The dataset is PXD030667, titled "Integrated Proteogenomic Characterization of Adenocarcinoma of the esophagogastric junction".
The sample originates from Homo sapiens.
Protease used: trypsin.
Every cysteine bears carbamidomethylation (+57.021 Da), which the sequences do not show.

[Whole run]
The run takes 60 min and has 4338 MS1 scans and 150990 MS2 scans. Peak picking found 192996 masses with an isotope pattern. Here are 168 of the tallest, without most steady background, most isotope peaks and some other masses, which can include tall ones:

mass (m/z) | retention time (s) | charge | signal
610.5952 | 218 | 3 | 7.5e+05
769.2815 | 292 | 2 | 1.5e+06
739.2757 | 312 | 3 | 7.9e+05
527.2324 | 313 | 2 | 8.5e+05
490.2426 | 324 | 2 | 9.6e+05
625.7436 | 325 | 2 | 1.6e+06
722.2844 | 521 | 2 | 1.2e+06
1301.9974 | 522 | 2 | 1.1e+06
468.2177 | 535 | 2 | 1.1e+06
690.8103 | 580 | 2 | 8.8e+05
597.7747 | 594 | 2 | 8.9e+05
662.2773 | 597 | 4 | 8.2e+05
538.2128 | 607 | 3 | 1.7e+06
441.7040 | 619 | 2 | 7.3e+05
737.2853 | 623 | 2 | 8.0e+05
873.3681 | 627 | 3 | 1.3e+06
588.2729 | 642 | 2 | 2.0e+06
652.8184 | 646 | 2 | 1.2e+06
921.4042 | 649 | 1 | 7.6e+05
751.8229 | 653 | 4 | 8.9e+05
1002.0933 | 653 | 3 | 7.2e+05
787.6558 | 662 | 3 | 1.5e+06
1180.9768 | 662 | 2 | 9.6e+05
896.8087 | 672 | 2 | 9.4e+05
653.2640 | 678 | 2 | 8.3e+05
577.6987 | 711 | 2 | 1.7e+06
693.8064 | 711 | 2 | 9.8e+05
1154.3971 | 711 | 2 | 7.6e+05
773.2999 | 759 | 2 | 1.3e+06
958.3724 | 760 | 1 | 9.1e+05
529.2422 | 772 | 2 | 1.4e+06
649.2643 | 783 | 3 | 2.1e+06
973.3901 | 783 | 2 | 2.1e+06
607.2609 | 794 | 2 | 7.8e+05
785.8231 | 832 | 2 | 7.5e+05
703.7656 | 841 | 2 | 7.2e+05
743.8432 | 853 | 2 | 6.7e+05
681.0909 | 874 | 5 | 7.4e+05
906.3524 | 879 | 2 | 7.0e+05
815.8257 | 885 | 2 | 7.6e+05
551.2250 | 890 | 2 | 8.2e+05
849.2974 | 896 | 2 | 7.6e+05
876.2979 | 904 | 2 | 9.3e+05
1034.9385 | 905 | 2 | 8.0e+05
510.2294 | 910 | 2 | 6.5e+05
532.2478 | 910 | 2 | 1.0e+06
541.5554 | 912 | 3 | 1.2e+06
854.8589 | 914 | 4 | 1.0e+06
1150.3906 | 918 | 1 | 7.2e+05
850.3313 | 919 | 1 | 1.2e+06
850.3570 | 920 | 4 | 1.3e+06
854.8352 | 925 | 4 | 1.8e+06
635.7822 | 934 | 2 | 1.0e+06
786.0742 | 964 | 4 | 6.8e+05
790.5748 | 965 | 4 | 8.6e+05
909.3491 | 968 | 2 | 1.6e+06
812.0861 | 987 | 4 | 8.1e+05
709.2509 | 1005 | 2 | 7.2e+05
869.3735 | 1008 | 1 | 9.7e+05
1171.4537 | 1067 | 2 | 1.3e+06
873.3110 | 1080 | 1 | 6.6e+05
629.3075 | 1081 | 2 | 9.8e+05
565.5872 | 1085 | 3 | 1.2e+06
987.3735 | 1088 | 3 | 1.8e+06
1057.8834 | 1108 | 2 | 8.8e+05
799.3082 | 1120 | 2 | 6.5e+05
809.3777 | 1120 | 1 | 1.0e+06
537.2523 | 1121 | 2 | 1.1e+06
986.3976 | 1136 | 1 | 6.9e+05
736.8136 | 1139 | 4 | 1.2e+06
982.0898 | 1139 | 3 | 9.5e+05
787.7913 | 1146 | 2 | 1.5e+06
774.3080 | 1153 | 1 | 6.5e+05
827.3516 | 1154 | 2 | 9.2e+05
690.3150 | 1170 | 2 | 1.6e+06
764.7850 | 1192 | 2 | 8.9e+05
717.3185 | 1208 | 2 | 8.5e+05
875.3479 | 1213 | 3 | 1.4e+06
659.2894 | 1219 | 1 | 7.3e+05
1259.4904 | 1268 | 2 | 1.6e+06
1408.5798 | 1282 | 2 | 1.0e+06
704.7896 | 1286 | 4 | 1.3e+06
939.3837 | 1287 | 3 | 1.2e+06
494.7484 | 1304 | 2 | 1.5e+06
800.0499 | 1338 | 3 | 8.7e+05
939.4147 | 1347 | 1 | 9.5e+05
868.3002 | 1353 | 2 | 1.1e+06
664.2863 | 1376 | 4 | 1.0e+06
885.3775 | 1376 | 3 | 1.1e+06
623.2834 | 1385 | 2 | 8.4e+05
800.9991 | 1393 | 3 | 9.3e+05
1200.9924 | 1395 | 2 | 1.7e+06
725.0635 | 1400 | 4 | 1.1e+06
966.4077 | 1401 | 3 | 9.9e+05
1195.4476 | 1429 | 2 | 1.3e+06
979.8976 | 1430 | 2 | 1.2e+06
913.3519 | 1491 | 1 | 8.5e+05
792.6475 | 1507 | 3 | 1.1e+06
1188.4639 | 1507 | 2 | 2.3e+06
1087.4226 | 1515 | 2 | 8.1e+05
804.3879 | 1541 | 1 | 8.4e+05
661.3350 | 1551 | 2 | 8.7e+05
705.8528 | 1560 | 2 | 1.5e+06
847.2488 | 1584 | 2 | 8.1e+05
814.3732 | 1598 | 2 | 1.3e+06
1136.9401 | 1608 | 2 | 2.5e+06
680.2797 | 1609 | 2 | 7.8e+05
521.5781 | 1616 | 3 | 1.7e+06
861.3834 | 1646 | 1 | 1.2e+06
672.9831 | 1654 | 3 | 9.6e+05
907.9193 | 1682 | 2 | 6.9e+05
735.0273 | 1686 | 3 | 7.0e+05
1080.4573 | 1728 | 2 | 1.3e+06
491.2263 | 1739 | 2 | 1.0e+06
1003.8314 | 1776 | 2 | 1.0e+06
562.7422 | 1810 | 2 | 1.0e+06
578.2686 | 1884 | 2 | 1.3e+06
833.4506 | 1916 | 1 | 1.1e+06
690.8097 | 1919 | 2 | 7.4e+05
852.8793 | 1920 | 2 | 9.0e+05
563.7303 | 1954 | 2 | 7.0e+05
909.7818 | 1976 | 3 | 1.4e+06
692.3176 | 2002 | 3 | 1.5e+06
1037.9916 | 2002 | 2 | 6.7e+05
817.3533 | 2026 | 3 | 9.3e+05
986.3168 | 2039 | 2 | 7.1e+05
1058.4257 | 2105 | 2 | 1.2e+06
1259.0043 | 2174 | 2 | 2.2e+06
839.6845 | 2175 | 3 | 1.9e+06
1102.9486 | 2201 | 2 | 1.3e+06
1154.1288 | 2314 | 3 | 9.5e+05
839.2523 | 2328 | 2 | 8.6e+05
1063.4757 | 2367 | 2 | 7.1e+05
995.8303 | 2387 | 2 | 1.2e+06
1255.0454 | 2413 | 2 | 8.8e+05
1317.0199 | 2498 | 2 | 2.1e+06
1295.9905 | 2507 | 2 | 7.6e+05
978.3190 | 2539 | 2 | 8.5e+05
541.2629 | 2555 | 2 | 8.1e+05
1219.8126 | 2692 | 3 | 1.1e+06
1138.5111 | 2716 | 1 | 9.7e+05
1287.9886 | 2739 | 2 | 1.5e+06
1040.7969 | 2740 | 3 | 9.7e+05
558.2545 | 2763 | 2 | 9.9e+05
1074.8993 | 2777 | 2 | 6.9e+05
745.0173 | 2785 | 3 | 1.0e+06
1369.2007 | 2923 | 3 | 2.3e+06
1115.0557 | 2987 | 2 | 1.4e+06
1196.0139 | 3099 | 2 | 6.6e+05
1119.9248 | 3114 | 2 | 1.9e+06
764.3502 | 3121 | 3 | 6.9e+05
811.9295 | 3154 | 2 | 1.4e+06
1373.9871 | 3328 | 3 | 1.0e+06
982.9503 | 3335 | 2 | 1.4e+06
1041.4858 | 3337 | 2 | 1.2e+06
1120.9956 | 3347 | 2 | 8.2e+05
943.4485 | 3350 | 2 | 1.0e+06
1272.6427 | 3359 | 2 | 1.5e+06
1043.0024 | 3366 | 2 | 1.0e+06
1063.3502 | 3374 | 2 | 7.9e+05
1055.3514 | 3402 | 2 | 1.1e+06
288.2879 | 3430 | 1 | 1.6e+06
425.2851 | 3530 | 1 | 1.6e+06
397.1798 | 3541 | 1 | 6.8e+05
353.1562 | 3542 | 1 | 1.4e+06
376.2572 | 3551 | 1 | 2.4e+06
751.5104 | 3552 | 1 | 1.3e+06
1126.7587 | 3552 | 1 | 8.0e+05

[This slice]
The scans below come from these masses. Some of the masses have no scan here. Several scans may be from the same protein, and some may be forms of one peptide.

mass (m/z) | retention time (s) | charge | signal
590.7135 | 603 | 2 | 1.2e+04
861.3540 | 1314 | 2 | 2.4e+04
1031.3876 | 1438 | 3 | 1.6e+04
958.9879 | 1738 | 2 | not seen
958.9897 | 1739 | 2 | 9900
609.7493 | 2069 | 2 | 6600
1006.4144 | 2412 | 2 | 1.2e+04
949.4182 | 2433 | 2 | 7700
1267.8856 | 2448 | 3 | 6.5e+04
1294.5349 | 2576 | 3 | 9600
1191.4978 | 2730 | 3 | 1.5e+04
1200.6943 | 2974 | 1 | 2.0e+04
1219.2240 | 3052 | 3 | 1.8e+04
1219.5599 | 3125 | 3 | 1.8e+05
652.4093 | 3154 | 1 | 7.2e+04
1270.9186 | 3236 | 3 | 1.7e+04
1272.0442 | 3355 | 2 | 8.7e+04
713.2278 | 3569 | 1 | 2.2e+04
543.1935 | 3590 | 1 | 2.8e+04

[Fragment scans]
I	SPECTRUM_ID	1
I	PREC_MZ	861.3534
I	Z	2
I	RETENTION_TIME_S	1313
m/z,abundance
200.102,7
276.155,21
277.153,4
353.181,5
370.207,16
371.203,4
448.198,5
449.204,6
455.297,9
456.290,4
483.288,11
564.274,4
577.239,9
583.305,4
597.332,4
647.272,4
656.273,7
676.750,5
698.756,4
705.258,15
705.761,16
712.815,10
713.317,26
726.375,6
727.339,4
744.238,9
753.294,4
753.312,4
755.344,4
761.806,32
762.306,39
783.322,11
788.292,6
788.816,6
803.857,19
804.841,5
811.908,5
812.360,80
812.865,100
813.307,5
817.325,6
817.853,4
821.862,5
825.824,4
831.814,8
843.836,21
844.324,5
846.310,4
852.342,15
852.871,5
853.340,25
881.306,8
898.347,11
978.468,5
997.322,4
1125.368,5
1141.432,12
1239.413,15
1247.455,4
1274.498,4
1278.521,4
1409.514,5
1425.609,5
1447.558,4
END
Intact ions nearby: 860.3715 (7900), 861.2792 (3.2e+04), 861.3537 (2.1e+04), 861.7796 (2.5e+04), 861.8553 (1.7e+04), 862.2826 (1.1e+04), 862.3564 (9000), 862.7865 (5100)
Proposed sequence: AQLGINEDHS(ph)EGDEK [0.99]
Matched peaks:
- 200.102: b2
- 276.155: y2
- 353.181: b4-NH3
- 370.207: b4
- 448.198: y4
- 455.297: a5
- 483.288: b5
- 577.239: y5
- 597.332: b6
- 656.273: y12-H3PO4++
- 676.750: y11++
- 705.258: y12++
- 705.761: y12++ isotope
- 712.815: y13-H3PO4++
- 726.375: b7
- 744.238: y6
- 753.294: y13-NH3++
- 761.806: y13++
- 762.306: y13++ isotope
- 783.322: y7-H3PO4
- 788.292: b14++
- 812.360: p-H3PO4++
- 812.865: p-H3PO4++ isotope
- 817.325: y14-NH3++
- 825.824: y14++
- 852.342: p-H2O++
- 881.306: y7
- 898.347: y8-H3PO4
- 978.468: b9
- 1125.368: y9
- 1141.432: y10-H3PO4
- 1239.413: y10
- 1274.498: b11
- 1409.514: y12

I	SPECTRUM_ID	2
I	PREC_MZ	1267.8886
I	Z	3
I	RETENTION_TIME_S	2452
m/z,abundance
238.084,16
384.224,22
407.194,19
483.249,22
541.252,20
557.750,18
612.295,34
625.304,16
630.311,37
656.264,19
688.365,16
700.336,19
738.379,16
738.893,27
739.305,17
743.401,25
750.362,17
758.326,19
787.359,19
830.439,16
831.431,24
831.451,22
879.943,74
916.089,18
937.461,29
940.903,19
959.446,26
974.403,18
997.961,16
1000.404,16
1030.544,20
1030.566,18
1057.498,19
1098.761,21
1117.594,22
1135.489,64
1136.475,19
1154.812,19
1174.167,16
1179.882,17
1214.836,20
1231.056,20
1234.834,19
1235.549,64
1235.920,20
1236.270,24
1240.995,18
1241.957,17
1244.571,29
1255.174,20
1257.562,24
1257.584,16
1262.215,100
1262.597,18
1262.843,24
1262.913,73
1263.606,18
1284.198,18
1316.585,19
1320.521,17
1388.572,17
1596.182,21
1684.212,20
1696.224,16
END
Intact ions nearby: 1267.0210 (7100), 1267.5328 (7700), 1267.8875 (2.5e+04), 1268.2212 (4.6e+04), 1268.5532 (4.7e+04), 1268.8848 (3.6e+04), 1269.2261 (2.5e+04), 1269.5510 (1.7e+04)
Proposed sequence: SPVQEASS(ph)ATDTDTNSQEDPADTASVSSLSLSTGHTK [0.25]; or SPVQEASSATDTDTNS(ph)QEDPADTASVSSLSLSTGHTK [0.15]; or SPVQEAS(ph)SATDTDTNSQEDPADTASVSSLSLSTGHTK [0.15]; or SPVQEASSAT(ph)DTDTNSQEDPADTASVSSLSLSTGHTK [0.10]
Matched peaks under the best match:
- 541.252: b5
- 612.295: b6
- 630.311: y6
- 738.379: y15++
- 743.401: y7
- 830.439: y8
- 831.431: y17++
- 879.943: y18++
- 937.461: y19++
- 1030.544: y10
- 1057.498: y21-NH3++
- 1117.594: y11
- 1262.215: p-NH3+++
- 1316.585: y26-NH3++

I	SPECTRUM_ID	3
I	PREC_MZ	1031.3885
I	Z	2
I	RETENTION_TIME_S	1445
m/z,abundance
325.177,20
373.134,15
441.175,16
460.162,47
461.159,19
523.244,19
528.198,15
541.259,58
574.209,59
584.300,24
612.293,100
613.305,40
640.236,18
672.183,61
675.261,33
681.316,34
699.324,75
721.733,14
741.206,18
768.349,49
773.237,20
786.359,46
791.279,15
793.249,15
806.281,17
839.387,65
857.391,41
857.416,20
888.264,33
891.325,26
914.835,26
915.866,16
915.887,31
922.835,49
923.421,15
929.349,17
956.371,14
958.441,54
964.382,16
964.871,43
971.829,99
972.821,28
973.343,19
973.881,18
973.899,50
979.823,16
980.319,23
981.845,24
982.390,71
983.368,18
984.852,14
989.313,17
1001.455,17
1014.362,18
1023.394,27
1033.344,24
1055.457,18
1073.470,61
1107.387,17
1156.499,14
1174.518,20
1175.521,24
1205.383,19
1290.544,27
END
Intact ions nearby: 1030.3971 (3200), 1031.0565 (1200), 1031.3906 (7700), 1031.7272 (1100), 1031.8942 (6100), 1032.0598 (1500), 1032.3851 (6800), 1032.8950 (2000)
Proposed sequence: SPVQEASSATDTDTNS(ph)QED [0.98]
Matched peaks:
- 373.134: y3-H2O
- 460.162: y4-H3PO4
- 523.244: b5-H2O
- 541.259: b5
- 574.209: y5-H3PO4
- 584.300: a6
- 612.293: b6
- 672.183: y5
- 675.261: y6-H3PO4
- 681.316: b7-H2O
- 699.324: b7
- 768.349: b8-H2O
- 773.237: y6
- 786.359: b8
- 839.387: b9-H2O
- 857.391: b9
- 888.264: y7
- 891.325: y8-H3PO4
- 958.441: b10
- 982.390: p-H3PO4++
- 989.313: y8
- 1055.457: b11-H2O
- 1073.470: b11
- 1107.387: y10-H3PO4
- 1156.499: b12-H2O
- 1174.518: b12
- 1175.521: b12 isotope
- 1205.383: y10

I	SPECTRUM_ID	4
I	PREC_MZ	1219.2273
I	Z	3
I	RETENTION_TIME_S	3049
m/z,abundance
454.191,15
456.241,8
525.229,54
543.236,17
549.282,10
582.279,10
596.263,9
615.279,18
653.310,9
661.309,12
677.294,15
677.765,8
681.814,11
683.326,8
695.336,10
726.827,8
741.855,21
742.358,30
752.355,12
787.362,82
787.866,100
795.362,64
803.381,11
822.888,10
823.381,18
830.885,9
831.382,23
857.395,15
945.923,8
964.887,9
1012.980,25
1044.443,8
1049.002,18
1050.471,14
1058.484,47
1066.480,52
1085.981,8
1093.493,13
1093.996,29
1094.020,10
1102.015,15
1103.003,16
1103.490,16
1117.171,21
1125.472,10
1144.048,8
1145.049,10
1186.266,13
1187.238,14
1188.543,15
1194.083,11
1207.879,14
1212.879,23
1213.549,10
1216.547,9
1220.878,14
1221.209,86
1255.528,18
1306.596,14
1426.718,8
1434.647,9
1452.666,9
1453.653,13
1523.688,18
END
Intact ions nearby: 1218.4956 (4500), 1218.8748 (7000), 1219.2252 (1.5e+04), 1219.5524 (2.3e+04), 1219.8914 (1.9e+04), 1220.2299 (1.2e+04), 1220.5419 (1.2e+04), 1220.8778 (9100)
Proposed sequence: FPTDT(ph)LQELLDVHAVCEREAIAVFM(ox)EYSFK selected as M+1 [0.15]; or FPT(ph)DTLQELLDVHAVCEREAIAVFM(ox)EYSFK selected as M+1 [0.10]
Matched peaks under the best match:
- 525.229: y8-NH3++
- 795.362: b13++
- 830.885: b14++
- 831.382: b14++ isotope
- 1066.480: y8
- 1093.493: y18-NH3++
- 1093.996: b18-H2O++
- 1102.015: y18++
- 1103.003: b18++
- 1125.472: b9
- 1186.266: p-H3PO4+++
- 1212.879: p-H2O+++
- 1434.647: b12-H2O
- 1452.666: b12

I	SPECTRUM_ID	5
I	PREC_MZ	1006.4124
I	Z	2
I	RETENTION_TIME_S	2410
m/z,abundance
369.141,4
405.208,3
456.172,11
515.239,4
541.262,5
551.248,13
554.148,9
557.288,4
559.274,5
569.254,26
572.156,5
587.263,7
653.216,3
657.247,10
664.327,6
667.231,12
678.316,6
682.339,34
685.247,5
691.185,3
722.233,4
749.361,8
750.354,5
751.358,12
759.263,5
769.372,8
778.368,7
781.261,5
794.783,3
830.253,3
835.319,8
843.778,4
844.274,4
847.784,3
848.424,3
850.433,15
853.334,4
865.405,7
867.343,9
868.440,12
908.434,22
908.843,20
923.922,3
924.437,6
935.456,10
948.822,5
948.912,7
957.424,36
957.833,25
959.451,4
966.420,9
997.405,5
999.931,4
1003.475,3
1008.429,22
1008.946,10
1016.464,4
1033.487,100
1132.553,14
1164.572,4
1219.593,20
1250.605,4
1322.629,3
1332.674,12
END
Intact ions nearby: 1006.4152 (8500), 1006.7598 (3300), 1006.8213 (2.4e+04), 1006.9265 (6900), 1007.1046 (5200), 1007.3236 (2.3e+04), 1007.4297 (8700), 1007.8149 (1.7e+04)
Proposed sequence: KGS(ph)S(ph)GNASEVSVACLTER [0.70]; or KGSS(ph)GNAS(ph)EVSVACLTER [0.05]; or KGS(ph)SGNAS(ph)EVSVACLTER [0.05]
Matched peaks under the best match:
- 405.208: y3
- 678.316: y5
- 691.185: b6
- 749.361: y6
- 848.424: y7
- 935.456: y8
- 957.424: p-H3PO4++
- 997.405: p-H2O++
- 1250.605: y11

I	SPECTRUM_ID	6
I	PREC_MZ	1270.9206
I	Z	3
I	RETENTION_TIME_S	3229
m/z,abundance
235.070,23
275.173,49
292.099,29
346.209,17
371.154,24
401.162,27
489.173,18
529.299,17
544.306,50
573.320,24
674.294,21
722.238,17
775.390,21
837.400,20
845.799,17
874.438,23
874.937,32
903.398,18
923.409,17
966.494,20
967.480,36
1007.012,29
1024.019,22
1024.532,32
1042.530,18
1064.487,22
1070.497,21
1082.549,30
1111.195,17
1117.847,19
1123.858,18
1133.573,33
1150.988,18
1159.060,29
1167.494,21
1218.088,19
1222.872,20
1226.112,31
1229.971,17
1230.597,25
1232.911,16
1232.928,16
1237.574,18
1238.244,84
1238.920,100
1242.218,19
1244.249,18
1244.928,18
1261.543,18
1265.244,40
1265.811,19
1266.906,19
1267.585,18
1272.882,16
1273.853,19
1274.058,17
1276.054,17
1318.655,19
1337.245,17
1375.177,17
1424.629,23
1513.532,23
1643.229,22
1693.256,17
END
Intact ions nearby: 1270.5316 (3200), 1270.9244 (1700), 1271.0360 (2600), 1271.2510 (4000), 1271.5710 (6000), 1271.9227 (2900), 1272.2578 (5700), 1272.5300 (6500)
Proposed sequence: KEGITGPPADSSKPIGPDDAIDALSSDFTCGS(ph)PTAAGK [0.45]; or KEGITGPPADSSKPIGPDDAIDALSSDFT(ph)CGSPTAAGK [0.05]
Matched peaks under the best match:
- 275.173: y3
- 346.209: y4
- 371.154: int. PADS
- 529.299: b5
- 544.306: y6
- 874.438: b18++
- 874.937: b18++ isotope
- 966.494: b10
- 967.480: b20++
- 1024.019: b21++
- 1238.244: p-H3PO4+++
- 1265.244: p-NH3+++

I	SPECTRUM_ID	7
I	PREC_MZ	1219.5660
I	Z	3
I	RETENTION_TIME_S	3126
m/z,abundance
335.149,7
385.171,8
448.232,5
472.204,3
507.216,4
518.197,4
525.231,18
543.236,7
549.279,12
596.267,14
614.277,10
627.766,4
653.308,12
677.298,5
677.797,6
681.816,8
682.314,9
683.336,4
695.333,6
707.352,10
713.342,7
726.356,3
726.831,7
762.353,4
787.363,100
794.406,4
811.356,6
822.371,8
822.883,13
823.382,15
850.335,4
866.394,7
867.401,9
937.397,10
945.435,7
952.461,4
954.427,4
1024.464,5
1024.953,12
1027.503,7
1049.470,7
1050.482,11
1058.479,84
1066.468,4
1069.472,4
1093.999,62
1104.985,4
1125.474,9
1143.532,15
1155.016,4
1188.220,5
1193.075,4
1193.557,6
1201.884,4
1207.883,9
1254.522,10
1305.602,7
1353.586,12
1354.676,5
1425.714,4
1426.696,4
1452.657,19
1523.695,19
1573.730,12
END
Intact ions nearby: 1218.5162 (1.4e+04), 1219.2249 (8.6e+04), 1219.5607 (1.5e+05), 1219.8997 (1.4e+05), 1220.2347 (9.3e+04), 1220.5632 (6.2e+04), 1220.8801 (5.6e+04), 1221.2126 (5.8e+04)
Proposed sequence: no peptide assigned

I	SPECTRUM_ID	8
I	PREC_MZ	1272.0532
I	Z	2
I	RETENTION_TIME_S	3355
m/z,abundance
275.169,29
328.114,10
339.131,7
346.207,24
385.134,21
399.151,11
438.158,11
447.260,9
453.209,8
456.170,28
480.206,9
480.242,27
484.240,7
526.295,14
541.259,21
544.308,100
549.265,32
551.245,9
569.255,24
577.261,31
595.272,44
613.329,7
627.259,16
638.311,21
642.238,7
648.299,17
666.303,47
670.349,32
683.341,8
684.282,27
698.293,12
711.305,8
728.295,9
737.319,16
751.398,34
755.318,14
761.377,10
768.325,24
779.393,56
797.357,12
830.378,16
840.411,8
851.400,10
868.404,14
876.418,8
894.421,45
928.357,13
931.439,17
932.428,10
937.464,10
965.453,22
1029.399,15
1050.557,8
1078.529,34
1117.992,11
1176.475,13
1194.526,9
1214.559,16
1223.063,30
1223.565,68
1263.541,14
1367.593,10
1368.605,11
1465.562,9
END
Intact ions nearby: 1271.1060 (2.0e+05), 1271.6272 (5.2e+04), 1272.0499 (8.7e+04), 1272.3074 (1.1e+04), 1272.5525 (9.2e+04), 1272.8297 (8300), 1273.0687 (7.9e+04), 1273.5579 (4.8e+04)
Proposed sequence: PIGPDDAIDALSSDFTCGS(ph)PTAAGK [0.99]
Matched peaks:
- 275.169: y3
- 328.114: int. PDD
- 346.207: y4
- 385.134: int. GPDD
- 399.151: int. PDDA
- 447.260: y5
- 480.242: b5
- 526.295: y6-H2O
- 544.308: y6
- 577.261: b6-H2O
- 595.272: b6
- 613.329: y7-H3PO4
- 627.259: int. PDDAID
- 638.311: a7
- 648.299: b7-H2O
- 666.303: b7
- 670.349: y8-H3PO4
- 711.305: y7
- 751.398: a8
- 761.377: b8-H2O
- 768.325: y8
- 779.393: b8
- 830.378: y9-H3PO4
- 876.418: b9-H2O
- 894.421: b9
- 928.357: y9
- 931.439: y10-H3PO4
- 937.464: a10
- 965.453: b10
- 1029.399: y10
- 1078.529: b11
- 1117.992: y23-H3PO4++
- 1176.475: y11
- 1223.063: p-H3PO4++
- 1223.565: p-H3PO4++ isotope
- 1263.541: p-NH3++
- 1367.593: y14-H3PO4
- 1368.605: y14-H3PO4 isotope
- 1465.562: y14

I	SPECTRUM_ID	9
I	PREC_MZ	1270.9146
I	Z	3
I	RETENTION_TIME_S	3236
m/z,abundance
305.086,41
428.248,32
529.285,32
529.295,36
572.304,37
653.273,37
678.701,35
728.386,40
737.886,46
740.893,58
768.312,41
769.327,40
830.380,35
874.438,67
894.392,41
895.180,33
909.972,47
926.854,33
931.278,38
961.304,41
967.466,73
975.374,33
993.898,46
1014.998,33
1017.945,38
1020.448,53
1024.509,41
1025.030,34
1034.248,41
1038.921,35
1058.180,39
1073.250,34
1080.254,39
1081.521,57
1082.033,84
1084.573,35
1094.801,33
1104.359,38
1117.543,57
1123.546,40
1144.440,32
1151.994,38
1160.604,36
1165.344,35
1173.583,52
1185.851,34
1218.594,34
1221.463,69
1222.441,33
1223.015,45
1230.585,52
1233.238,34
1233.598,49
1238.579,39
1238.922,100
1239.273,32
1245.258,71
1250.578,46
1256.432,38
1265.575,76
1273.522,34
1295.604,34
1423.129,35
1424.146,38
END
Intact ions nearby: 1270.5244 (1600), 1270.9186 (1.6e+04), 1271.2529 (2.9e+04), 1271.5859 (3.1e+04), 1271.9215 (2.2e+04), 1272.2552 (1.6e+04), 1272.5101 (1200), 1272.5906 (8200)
Proposed sequence: KEGITGPPADSSKPIGPDDAIDALSSDFTCGS(ph)PTAAGK [0.40]; or KEGITGPPADSSKPIGPDDAIDALSSDFTCGSPT(ph)AAGK [0.20]
Matched peaks under the best match:
- 428.248: b4
- 529.295: b5
- 768.312: y8
- 830.380: y9-H3PO4
- 874.438: b18++
- 967.466: b20++
- 1014.998: b21-H2O++
- 1081.521: b22++
- 1173.583: b24++
- 1423.129: y28++

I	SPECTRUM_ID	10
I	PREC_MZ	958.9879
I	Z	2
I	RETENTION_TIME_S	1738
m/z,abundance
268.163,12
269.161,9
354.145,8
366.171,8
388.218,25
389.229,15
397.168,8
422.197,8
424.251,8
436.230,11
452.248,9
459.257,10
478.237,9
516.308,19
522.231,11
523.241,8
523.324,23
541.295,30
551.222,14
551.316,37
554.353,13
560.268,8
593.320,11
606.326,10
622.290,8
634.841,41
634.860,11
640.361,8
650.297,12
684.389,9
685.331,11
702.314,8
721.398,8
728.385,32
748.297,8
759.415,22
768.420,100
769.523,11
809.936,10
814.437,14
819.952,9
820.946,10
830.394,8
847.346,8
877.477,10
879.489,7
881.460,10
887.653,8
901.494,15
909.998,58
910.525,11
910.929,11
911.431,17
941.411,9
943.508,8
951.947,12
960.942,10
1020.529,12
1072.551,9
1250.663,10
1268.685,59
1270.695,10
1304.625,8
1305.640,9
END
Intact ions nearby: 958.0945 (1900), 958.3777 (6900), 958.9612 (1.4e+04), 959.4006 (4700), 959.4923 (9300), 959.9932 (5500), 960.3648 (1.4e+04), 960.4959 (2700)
Proposed sequence: SLT(ph)PAVPVESKPDKPSGK [0.80]; or S(ph)LTPAVPVESKPDKPSGK [0.20]
Matched peaks under the best match:
- 268.163: int. PAV
- 354.145: a3
- 388.218: y4
- 452.248: b5-H3PO4
- 516.308: y5
- 541.295: int. PVESK
- 551.316: b6-H3PO4
- 634.841: y12++
- 684.389: y13++
- 728.385: y7
- 759.415: y15-H2O++
- 768.420: y15++
- 809.936: y16-H3PO4++
- 909.998: p-H3PO4++
- 943.508: y9
- 1072.551: y10
- 1250.663: y12-H2O
- 1268.685: y12

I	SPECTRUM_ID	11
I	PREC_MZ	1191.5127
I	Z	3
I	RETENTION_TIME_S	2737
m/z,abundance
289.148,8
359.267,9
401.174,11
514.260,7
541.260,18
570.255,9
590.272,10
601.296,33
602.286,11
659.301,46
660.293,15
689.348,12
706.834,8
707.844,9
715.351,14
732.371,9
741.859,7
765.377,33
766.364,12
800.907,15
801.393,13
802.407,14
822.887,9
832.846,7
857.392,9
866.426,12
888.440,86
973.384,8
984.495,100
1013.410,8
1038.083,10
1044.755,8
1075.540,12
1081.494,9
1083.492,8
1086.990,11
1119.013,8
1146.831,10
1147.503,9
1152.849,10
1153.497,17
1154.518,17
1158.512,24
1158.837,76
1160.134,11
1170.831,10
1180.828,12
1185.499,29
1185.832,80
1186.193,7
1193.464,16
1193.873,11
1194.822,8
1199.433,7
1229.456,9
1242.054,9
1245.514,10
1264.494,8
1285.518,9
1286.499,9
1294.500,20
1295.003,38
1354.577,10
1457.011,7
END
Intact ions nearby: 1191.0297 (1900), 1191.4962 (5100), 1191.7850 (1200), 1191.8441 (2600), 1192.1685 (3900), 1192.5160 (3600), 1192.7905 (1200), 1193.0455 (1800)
Proposed sequence: SPVQEAS(ph)SATDTDTNSQEDPADTASVSSLSLSTGH [0.10]; or SPVQEASSATDTDTNS(ph)QEDPADTASVSSLSLSTGH [0.10]; or SPVQEASSATDTDTNSQEDPADTAS(ph)VSSLSLSTGH [0.10]; or SPVQEASS(ph)ATDTDTNSQEDPADTASVSSLSLSTGH [0.05]
Matched peaks under the best match:
- 401.174: y4
- 514.260: y5
- 541.260: b5
- 601.296: y6
- 707.844: y15-H2O++
- 765.377: y16++
- 822.887: y17++
- 888.440: y9
- 1158.837: p-H3PO4+++
- 1185.499: p-H2O+++
- 1185.832: p-NH3+++

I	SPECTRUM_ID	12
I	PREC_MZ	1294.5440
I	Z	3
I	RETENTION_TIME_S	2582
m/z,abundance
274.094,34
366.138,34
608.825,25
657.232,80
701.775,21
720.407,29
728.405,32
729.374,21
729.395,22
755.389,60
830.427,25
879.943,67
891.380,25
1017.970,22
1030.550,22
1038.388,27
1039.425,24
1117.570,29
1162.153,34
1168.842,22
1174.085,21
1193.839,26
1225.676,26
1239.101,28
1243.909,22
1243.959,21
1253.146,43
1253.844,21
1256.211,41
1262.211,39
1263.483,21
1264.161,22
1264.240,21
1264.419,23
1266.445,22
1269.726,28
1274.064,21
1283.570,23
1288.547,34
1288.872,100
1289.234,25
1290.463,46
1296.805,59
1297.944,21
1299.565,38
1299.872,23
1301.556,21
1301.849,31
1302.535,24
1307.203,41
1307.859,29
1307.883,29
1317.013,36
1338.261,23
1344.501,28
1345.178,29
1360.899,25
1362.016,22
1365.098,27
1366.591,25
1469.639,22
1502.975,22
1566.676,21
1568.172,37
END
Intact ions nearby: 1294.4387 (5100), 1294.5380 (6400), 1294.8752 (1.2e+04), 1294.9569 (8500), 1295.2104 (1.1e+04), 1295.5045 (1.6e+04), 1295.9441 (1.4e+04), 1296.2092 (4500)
Proposed sequence: S(ph)PVQEASSATDTDTNS(ph)QEDPADTASVSSLSLSTGHTK [0.15]; or S(ph)PVQEAS(ph)SATDTDTNSQEDPADTASVSSLSLSTGHTK [0.15]; or S(ph)PVQEASS(ph)ATDTDTNSQEDPADTASVSSLSLSTGHTK [0.10]; or S(ph)PVQEASSATDTDT(ph)NSQEDPADTASVSSLSLSTGHTK [0.05]
Matched peaks under the best match:
- 608.825: y12++
- 729.374: y15-H2O++
- 830.427: y8
- 879.943: y18++
- 1030.550: y10
- 1038.388: b10
- 1117.570: y11
- 1288.547: p-H2O+++
- 1288.872: p-NH3+++
- 1365.098: y26++

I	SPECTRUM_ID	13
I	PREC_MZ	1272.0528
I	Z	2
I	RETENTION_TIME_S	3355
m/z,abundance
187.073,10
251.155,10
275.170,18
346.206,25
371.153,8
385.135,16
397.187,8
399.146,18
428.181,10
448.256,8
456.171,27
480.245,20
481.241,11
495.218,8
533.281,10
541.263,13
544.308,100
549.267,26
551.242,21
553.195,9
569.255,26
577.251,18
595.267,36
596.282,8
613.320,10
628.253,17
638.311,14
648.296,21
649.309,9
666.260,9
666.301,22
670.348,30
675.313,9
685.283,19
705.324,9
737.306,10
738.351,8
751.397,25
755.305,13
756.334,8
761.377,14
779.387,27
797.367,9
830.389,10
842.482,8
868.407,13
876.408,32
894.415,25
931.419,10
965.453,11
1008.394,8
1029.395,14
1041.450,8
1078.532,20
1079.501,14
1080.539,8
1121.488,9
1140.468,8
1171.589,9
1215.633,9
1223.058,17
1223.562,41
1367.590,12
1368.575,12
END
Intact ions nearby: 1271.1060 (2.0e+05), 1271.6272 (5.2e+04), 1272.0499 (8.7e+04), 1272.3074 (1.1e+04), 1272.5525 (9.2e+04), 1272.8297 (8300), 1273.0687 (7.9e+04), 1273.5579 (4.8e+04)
The same precursor as scan 8 and at about the same time. Recurring here: scan 8's b8, b9, b10, b11, y3, y4, y6 and y10.
Proposed sequence: PIGPDDAIDALSSDFTCGS(ph)PTAAGK [0.99]
Matched peaks:
- 275.170: y3
- 346.206: y4
- 385.135: int. GPDD
- 399.146: int. PDDA
- 480.245: b5
- 544.308: y6
- 577.251: b6-H2O
- 595.267: b6
- 613.320: y7-H3PO4
- 638.311: a7
- 648.296: b7-H2O
- 666.301: b7
- 670.348: y8-H3PO4
- 751.397: a8
- 761.377: b8-H2O
- 779.387: b8
- 876.408: b9-H2O
- 894.415: b9
- 931.419: y10-H3PO4
- 965.453: b10
- 1029.395: y10
- 1078.532: b11
- 1223.058: p-H3PO4++
- 1223.562: p-H3PO4++ isotope
- 1367.590: y14-H3PO4

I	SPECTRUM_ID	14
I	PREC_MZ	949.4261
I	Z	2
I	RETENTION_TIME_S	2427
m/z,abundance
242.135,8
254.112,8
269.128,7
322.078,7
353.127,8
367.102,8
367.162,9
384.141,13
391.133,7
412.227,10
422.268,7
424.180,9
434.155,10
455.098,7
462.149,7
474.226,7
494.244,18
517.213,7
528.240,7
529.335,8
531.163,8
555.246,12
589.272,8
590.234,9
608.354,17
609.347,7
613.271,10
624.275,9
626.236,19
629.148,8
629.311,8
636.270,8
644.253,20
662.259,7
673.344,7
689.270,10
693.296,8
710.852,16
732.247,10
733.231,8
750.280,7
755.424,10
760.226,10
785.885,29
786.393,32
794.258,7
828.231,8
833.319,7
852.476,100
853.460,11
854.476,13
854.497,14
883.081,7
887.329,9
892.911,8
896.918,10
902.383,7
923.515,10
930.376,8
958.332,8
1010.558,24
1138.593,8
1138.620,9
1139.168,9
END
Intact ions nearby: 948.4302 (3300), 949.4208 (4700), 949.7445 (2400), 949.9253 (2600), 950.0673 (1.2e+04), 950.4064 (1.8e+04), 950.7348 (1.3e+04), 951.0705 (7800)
Proposed sequence: T(ph)SMCSIQSAPPEPATLK [0.35]; or TSMCS(ph)IQSAPPEPATLK [0.30]; or TS(ph)MCSIQSAPPEPATLK [0.25]
Matched peaks under the best match:
- 462.149: b4-H3PO4
- 529.335: y5
- 629.148: b5-H2O
- 662.259: b6-H3PO4
- 732.247: a6
- 755.424: y7
- 760.226: b6
- 852.476: y8
- 923.515: y9
- 1010.558: y10
- 1138.620: y11

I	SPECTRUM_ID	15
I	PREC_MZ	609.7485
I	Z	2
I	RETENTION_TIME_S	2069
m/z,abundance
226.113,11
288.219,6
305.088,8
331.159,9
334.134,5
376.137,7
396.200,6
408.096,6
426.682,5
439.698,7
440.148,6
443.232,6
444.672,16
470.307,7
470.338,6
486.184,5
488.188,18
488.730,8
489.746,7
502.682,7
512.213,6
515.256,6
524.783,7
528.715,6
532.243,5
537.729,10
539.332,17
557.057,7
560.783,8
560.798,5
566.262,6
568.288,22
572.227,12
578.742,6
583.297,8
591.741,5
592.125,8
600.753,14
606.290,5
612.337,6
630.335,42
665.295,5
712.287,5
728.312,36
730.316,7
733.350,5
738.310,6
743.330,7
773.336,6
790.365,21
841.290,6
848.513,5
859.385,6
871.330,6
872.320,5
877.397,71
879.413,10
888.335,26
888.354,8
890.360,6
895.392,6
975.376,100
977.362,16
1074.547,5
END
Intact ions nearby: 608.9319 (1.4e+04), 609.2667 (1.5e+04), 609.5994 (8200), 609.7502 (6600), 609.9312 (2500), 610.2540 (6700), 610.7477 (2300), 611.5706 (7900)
Proposed sequence: GSVSCCS(ph)LLR [0.99]
Matched peaks:
- 331.159: b4
- 408.096: int. SCC
- 444.672: y6++
- 470.307: y4-H3PO4
- 488.188: y7++
- 488.730: y8-H3PO4++
- 528.715: y8-H2O++
- 537.729: y8++
- 568.288: y4
- 572.227: y9-H2O++
- 600.753: p-H2O++
- 630.335: y5-H3PO4
- 728.312: y5
- 790.365: y6-H3PO4
- 871.330: y6-NH3
- 877.397: y7-H3PO4
- 888.354: y6
- 975.376: y7

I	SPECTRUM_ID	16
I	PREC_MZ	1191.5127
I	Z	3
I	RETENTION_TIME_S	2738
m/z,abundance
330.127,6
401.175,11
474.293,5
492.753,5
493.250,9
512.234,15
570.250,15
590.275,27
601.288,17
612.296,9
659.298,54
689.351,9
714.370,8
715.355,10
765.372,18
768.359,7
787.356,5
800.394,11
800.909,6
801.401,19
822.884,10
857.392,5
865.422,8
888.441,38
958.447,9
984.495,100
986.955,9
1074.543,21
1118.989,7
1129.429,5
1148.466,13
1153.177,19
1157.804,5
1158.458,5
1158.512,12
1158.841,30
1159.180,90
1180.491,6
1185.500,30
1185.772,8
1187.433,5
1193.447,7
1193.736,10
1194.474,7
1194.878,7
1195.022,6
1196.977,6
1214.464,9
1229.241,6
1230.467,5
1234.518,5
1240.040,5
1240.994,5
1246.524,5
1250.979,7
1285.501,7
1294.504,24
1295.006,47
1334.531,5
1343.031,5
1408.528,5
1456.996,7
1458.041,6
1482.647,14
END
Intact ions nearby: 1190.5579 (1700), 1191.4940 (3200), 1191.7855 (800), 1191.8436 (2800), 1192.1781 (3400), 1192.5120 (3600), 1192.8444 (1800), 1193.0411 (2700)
Proposed sequence: SPVQEASSATDTDTNS(ph)QEDPADTASVSSLSLSTGH [0.35]; or SPVQEASSATDT(ph)DTNSQEDPADTASVSSLSLSTGH [0.20]; or SPVQEASSATDTDT(ph)NSQEDPADTASVSSLSLSTGH [0.20]
Matched peaks under the best match:
- 401.175: y4
- 601.288: y6
- 612.296: b6
- 714.370: y7
- 765.372: y16++
- 768.359: b8-H2O
- 801.401: y8
- 822.884: y17++
- 857.392: b9
- 888.441: y9
- 958.447: b10
- 1074.543: y11
- 1158.841: p-H3PO4+++
- 1159.180: p-H3PO4+++ isotope
- 1185.500: p-H2O+++

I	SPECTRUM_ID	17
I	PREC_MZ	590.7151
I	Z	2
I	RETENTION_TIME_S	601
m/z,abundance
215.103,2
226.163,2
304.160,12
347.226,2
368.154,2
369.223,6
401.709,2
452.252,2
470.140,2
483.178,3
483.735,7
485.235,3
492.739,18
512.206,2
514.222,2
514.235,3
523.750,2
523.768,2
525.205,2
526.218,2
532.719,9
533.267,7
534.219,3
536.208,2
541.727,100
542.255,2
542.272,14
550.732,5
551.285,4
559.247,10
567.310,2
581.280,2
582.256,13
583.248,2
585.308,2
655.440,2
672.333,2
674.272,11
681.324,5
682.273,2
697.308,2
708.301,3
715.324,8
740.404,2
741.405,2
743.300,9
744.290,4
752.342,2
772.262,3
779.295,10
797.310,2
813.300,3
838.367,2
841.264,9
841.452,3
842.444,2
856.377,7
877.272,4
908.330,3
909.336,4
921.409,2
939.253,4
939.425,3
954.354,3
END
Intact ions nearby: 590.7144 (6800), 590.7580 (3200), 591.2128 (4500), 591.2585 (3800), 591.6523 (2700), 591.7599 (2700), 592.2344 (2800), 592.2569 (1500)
Proposed sequence: KLS(ph)DAS(ph)DER [0.99]
Matched peaks:
- 304.160: y2
- 541.727: p-H3PO4++
- 559.247: y5-H3PO4
- 674.272: y6-H3PO4
- 772.262: y6
- 779.295: b7-H3PO4
- 841.264: y7-H3PO4
- 877.272: b7
- 908.330: b8-H3PO4
- 939.253: y7
- 954.354: y8-H3PO4

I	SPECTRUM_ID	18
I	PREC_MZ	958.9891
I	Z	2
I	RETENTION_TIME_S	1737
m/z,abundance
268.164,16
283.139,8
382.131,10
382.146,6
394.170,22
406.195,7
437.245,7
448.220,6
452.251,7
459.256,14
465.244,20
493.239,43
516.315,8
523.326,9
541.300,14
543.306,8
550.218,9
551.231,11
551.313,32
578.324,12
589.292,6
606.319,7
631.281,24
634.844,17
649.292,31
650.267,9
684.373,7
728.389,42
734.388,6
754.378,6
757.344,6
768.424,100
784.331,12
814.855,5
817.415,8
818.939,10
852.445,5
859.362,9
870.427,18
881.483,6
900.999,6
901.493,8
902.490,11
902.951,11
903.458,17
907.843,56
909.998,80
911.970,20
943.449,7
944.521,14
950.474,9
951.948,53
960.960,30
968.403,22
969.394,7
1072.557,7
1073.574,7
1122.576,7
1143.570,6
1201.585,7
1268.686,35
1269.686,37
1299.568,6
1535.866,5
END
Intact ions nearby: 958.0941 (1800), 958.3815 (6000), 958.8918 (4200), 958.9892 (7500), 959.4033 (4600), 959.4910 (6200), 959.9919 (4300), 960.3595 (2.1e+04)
Proposed sequence: S(ph)LTPAVPVESKPDKPSGK [0.80]; or SLT(ph)PAVPVESKPDKPSGK [0.10]
Matched peaks under the best match:
- 268.164: int. PAV
- 382.131: b3
- 452.251: b5-H3PO4
- 516.315: y5
- 550.218: b5
- 551.313: b6-H3PO4
- 631.281: b6-H2O
- 634.844: y12++
- 649.292: b6
- 684.373: y13++
- 728.389: y7
- 768.424: y15++
- 818.939: y16++
- 909.998: p-H3PO4++
- 950.474: p-NH3++
- 1072.557: y10
- 1268.686: y12
- 1269.686: y12 isotope
- 1535.866: y15

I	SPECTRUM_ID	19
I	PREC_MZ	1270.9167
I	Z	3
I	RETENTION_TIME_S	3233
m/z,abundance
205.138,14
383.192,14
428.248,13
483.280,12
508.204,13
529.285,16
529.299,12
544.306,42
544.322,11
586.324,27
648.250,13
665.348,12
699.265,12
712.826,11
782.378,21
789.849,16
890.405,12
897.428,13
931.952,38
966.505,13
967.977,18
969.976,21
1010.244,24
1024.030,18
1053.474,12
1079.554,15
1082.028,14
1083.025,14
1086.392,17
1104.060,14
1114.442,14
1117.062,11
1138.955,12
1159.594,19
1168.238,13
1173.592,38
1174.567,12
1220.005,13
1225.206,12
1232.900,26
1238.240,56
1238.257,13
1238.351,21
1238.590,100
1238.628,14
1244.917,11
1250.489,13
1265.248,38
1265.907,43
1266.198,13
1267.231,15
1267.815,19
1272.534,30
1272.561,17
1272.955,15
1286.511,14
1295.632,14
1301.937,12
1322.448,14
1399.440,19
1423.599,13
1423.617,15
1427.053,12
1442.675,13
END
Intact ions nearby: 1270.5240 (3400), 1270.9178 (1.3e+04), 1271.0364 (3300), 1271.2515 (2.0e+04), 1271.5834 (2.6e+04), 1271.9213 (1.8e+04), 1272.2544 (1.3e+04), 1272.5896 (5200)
Proposed sequence: KEGITGPPADSSKPIGPDDAIDALSSDFTCGS(ph)PTAAGK [0.75]; or KEGITGPPADSSKPIGPDDAIDALSSDFT(ph)CGSPTAAGK [0.10]
Matched peaks under the best match:
- 383.192: int. IGPD
- 428.248: b4
- 529.299: b5
- 544.306: y6
- 586.324: b6
- 890.405: y18-H3PO4++
- 931.952: b19++
- 966.505: b10
- 1024.030: b21++
- 1117.062: b23++
- 1173.592: b24++
- 1238.257: p-H3PO4+++
- 1265.248: p-NH3+++

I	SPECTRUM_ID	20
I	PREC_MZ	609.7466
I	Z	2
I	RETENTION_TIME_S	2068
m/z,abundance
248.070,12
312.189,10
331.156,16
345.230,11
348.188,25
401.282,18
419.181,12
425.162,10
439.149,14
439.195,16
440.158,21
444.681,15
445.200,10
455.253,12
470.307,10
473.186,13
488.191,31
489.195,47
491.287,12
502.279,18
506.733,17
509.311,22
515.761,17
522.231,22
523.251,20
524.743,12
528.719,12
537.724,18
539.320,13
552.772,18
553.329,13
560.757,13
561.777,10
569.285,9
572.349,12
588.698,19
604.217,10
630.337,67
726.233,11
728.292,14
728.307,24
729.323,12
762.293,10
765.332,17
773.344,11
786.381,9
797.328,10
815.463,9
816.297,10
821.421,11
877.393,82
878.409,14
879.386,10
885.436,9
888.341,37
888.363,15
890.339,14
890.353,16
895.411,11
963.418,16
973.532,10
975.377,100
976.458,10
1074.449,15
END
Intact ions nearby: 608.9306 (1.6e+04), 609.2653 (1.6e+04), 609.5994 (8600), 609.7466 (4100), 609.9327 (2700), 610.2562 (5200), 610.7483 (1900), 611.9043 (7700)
The same precursor as scan 15 and at about the same time. Shared peaks include that scan's b4, y5, y6, y6++, y7, y7++ and y8++.
Proposed sequence: GSVSCCS(ph)LLR [0.99]
Matched peaks:
- 248.070: int. SC
- 331.156: b4
- 401.282: y3
- 439.195: y7-H3PO4++
- 444.681: y6++
- 470.307: y4-H3PO4
- 473.186: b5-H2O
- 488.191: y7++
- 528.719: y8-H2O++
- 537.724: y8++
- 560.757: p-H3PO4++
- 630.337: y5-H3PO4
- 728.307: y5
- 877.393: y7-H3PO4
- 888.341: y6
- 975.377: y7
- 976.458: y8-H3PO4
- 1074.449: y8

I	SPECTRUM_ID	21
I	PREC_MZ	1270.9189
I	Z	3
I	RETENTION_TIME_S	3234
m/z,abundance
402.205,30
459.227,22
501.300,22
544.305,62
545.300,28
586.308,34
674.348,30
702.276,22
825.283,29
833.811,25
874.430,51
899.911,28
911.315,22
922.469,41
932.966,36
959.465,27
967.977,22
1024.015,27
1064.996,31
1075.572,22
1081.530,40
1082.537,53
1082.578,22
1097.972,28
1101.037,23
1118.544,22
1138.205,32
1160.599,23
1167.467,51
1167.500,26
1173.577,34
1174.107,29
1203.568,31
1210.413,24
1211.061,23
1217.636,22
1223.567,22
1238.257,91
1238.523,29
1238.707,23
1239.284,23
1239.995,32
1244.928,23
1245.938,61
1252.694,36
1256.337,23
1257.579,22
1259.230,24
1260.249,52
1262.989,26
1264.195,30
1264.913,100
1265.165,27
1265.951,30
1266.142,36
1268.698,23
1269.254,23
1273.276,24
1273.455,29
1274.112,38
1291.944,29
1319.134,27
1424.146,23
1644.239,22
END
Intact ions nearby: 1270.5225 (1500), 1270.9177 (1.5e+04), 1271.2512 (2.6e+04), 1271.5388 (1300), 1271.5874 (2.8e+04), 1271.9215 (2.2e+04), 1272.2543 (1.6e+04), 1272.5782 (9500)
Proposed sequence: KEGITGPPADSSKPIGPDDAIDALSSDFTCGS(ph)PTAAGK [0.35]; or KEGITGPPADSSKPIGPDDAIDALSSDFT(ph)CGSPTAAGK [0.10]; or KEGITGPPADSSKPIGPDDAIDALSS(ph)DFTCGSPTAAGK [0.05]
Matched peaks under the best match:
- 544.305: y6
- 586.308: b6
- 674.348: b14-H2O++
- 874.430: b18++
- 911.315: y9-NH3
- 1024.015: b21++
- 1081.530: b22++
- 1173.577: b24++
- 1238.257: p-H3PO4+++
- 1264.913: p-H2O+++

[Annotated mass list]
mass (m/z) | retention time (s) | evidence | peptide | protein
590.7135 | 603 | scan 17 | KLS(ph)DAS(ph)DER | FAM91A1
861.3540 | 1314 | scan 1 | AQLGINEDHS(ph)EGDEK | SPECC1L
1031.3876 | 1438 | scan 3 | SPVQEASSATDTDTNS(ph)QED | FAM91A1
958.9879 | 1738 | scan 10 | SLT(ph)PAVPVESKPDKPSGK (site uncertain) | CAST
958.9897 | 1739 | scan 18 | S(ph)LTPAVPVESKPDKPSGK (site uncertain) | CAST
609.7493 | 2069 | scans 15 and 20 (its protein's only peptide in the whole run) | GSVSCCS(ph)LLR | PASK (rests on one peptide)
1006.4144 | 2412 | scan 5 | KGS(ph)S(ph)GNASEVSVACLTER (uncertain) | SPECC1L, if the peptide is right
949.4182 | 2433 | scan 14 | T(ph)SMCSIQSAPPEPATLK (site uncertain) | CAST
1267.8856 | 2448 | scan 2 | SPVQEASS(ph)ATDTDTNSQEDPADTASVSSLSLSTGHTK (only a guess) | FAM91A1, if the peptide is right
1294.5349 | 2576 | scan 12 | S(ph)PVQEASSATDTDTNS(ph)QEDPADTASVSSLSLSTGHTK (only a guess) | FAM91A1, if the peptide is right
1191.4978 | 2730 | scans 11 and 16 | SPVQEASSATDTDTNS(ph)QEDPADTASVSSLSLSTGH (only a guess) | FAM91A1, if the peptide is right
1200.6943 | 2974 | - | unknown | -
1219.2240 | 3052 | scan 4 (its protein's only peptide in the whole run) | FPTDT(ph)LQELLDVHAVCEREAIAVFM(ox)EYSFK selected as M+1 (only a guess) | GBP7, if the peptide is right (rests on one peptide)
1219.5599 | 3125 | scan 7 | unknown | -
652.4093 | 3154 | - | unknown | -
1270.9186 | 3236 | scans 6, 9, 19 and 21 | KEGITGPPADSSKPIGPDDAIDALSSDFTCGS(ph)PTAAGK (site uncertain) | CAST
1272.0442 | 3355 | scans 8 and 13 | PIGPDDAIDALSSDFTCGS(ph)PTAAGK | CAST
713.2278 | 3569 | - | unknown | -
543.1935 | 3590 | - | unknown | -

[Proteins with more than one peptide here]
- Scans 3 and 17: 2 peptides of Protein FAM91A1 (FAM91A1, Q658Y4). These scans cover residues 340-358 and 669-677 of its 838 residues. Scans 2, 11, 12 and 16 may belong here too.
- Scans 8, 10, 13, 14, 18 and 19: 4 peptides of Calpastatin (CAST, P20810). These scans cover residues 133-150, 212-249 and 410-426 of its 708 residues. Scans 6, 9 and 21 may belong here too.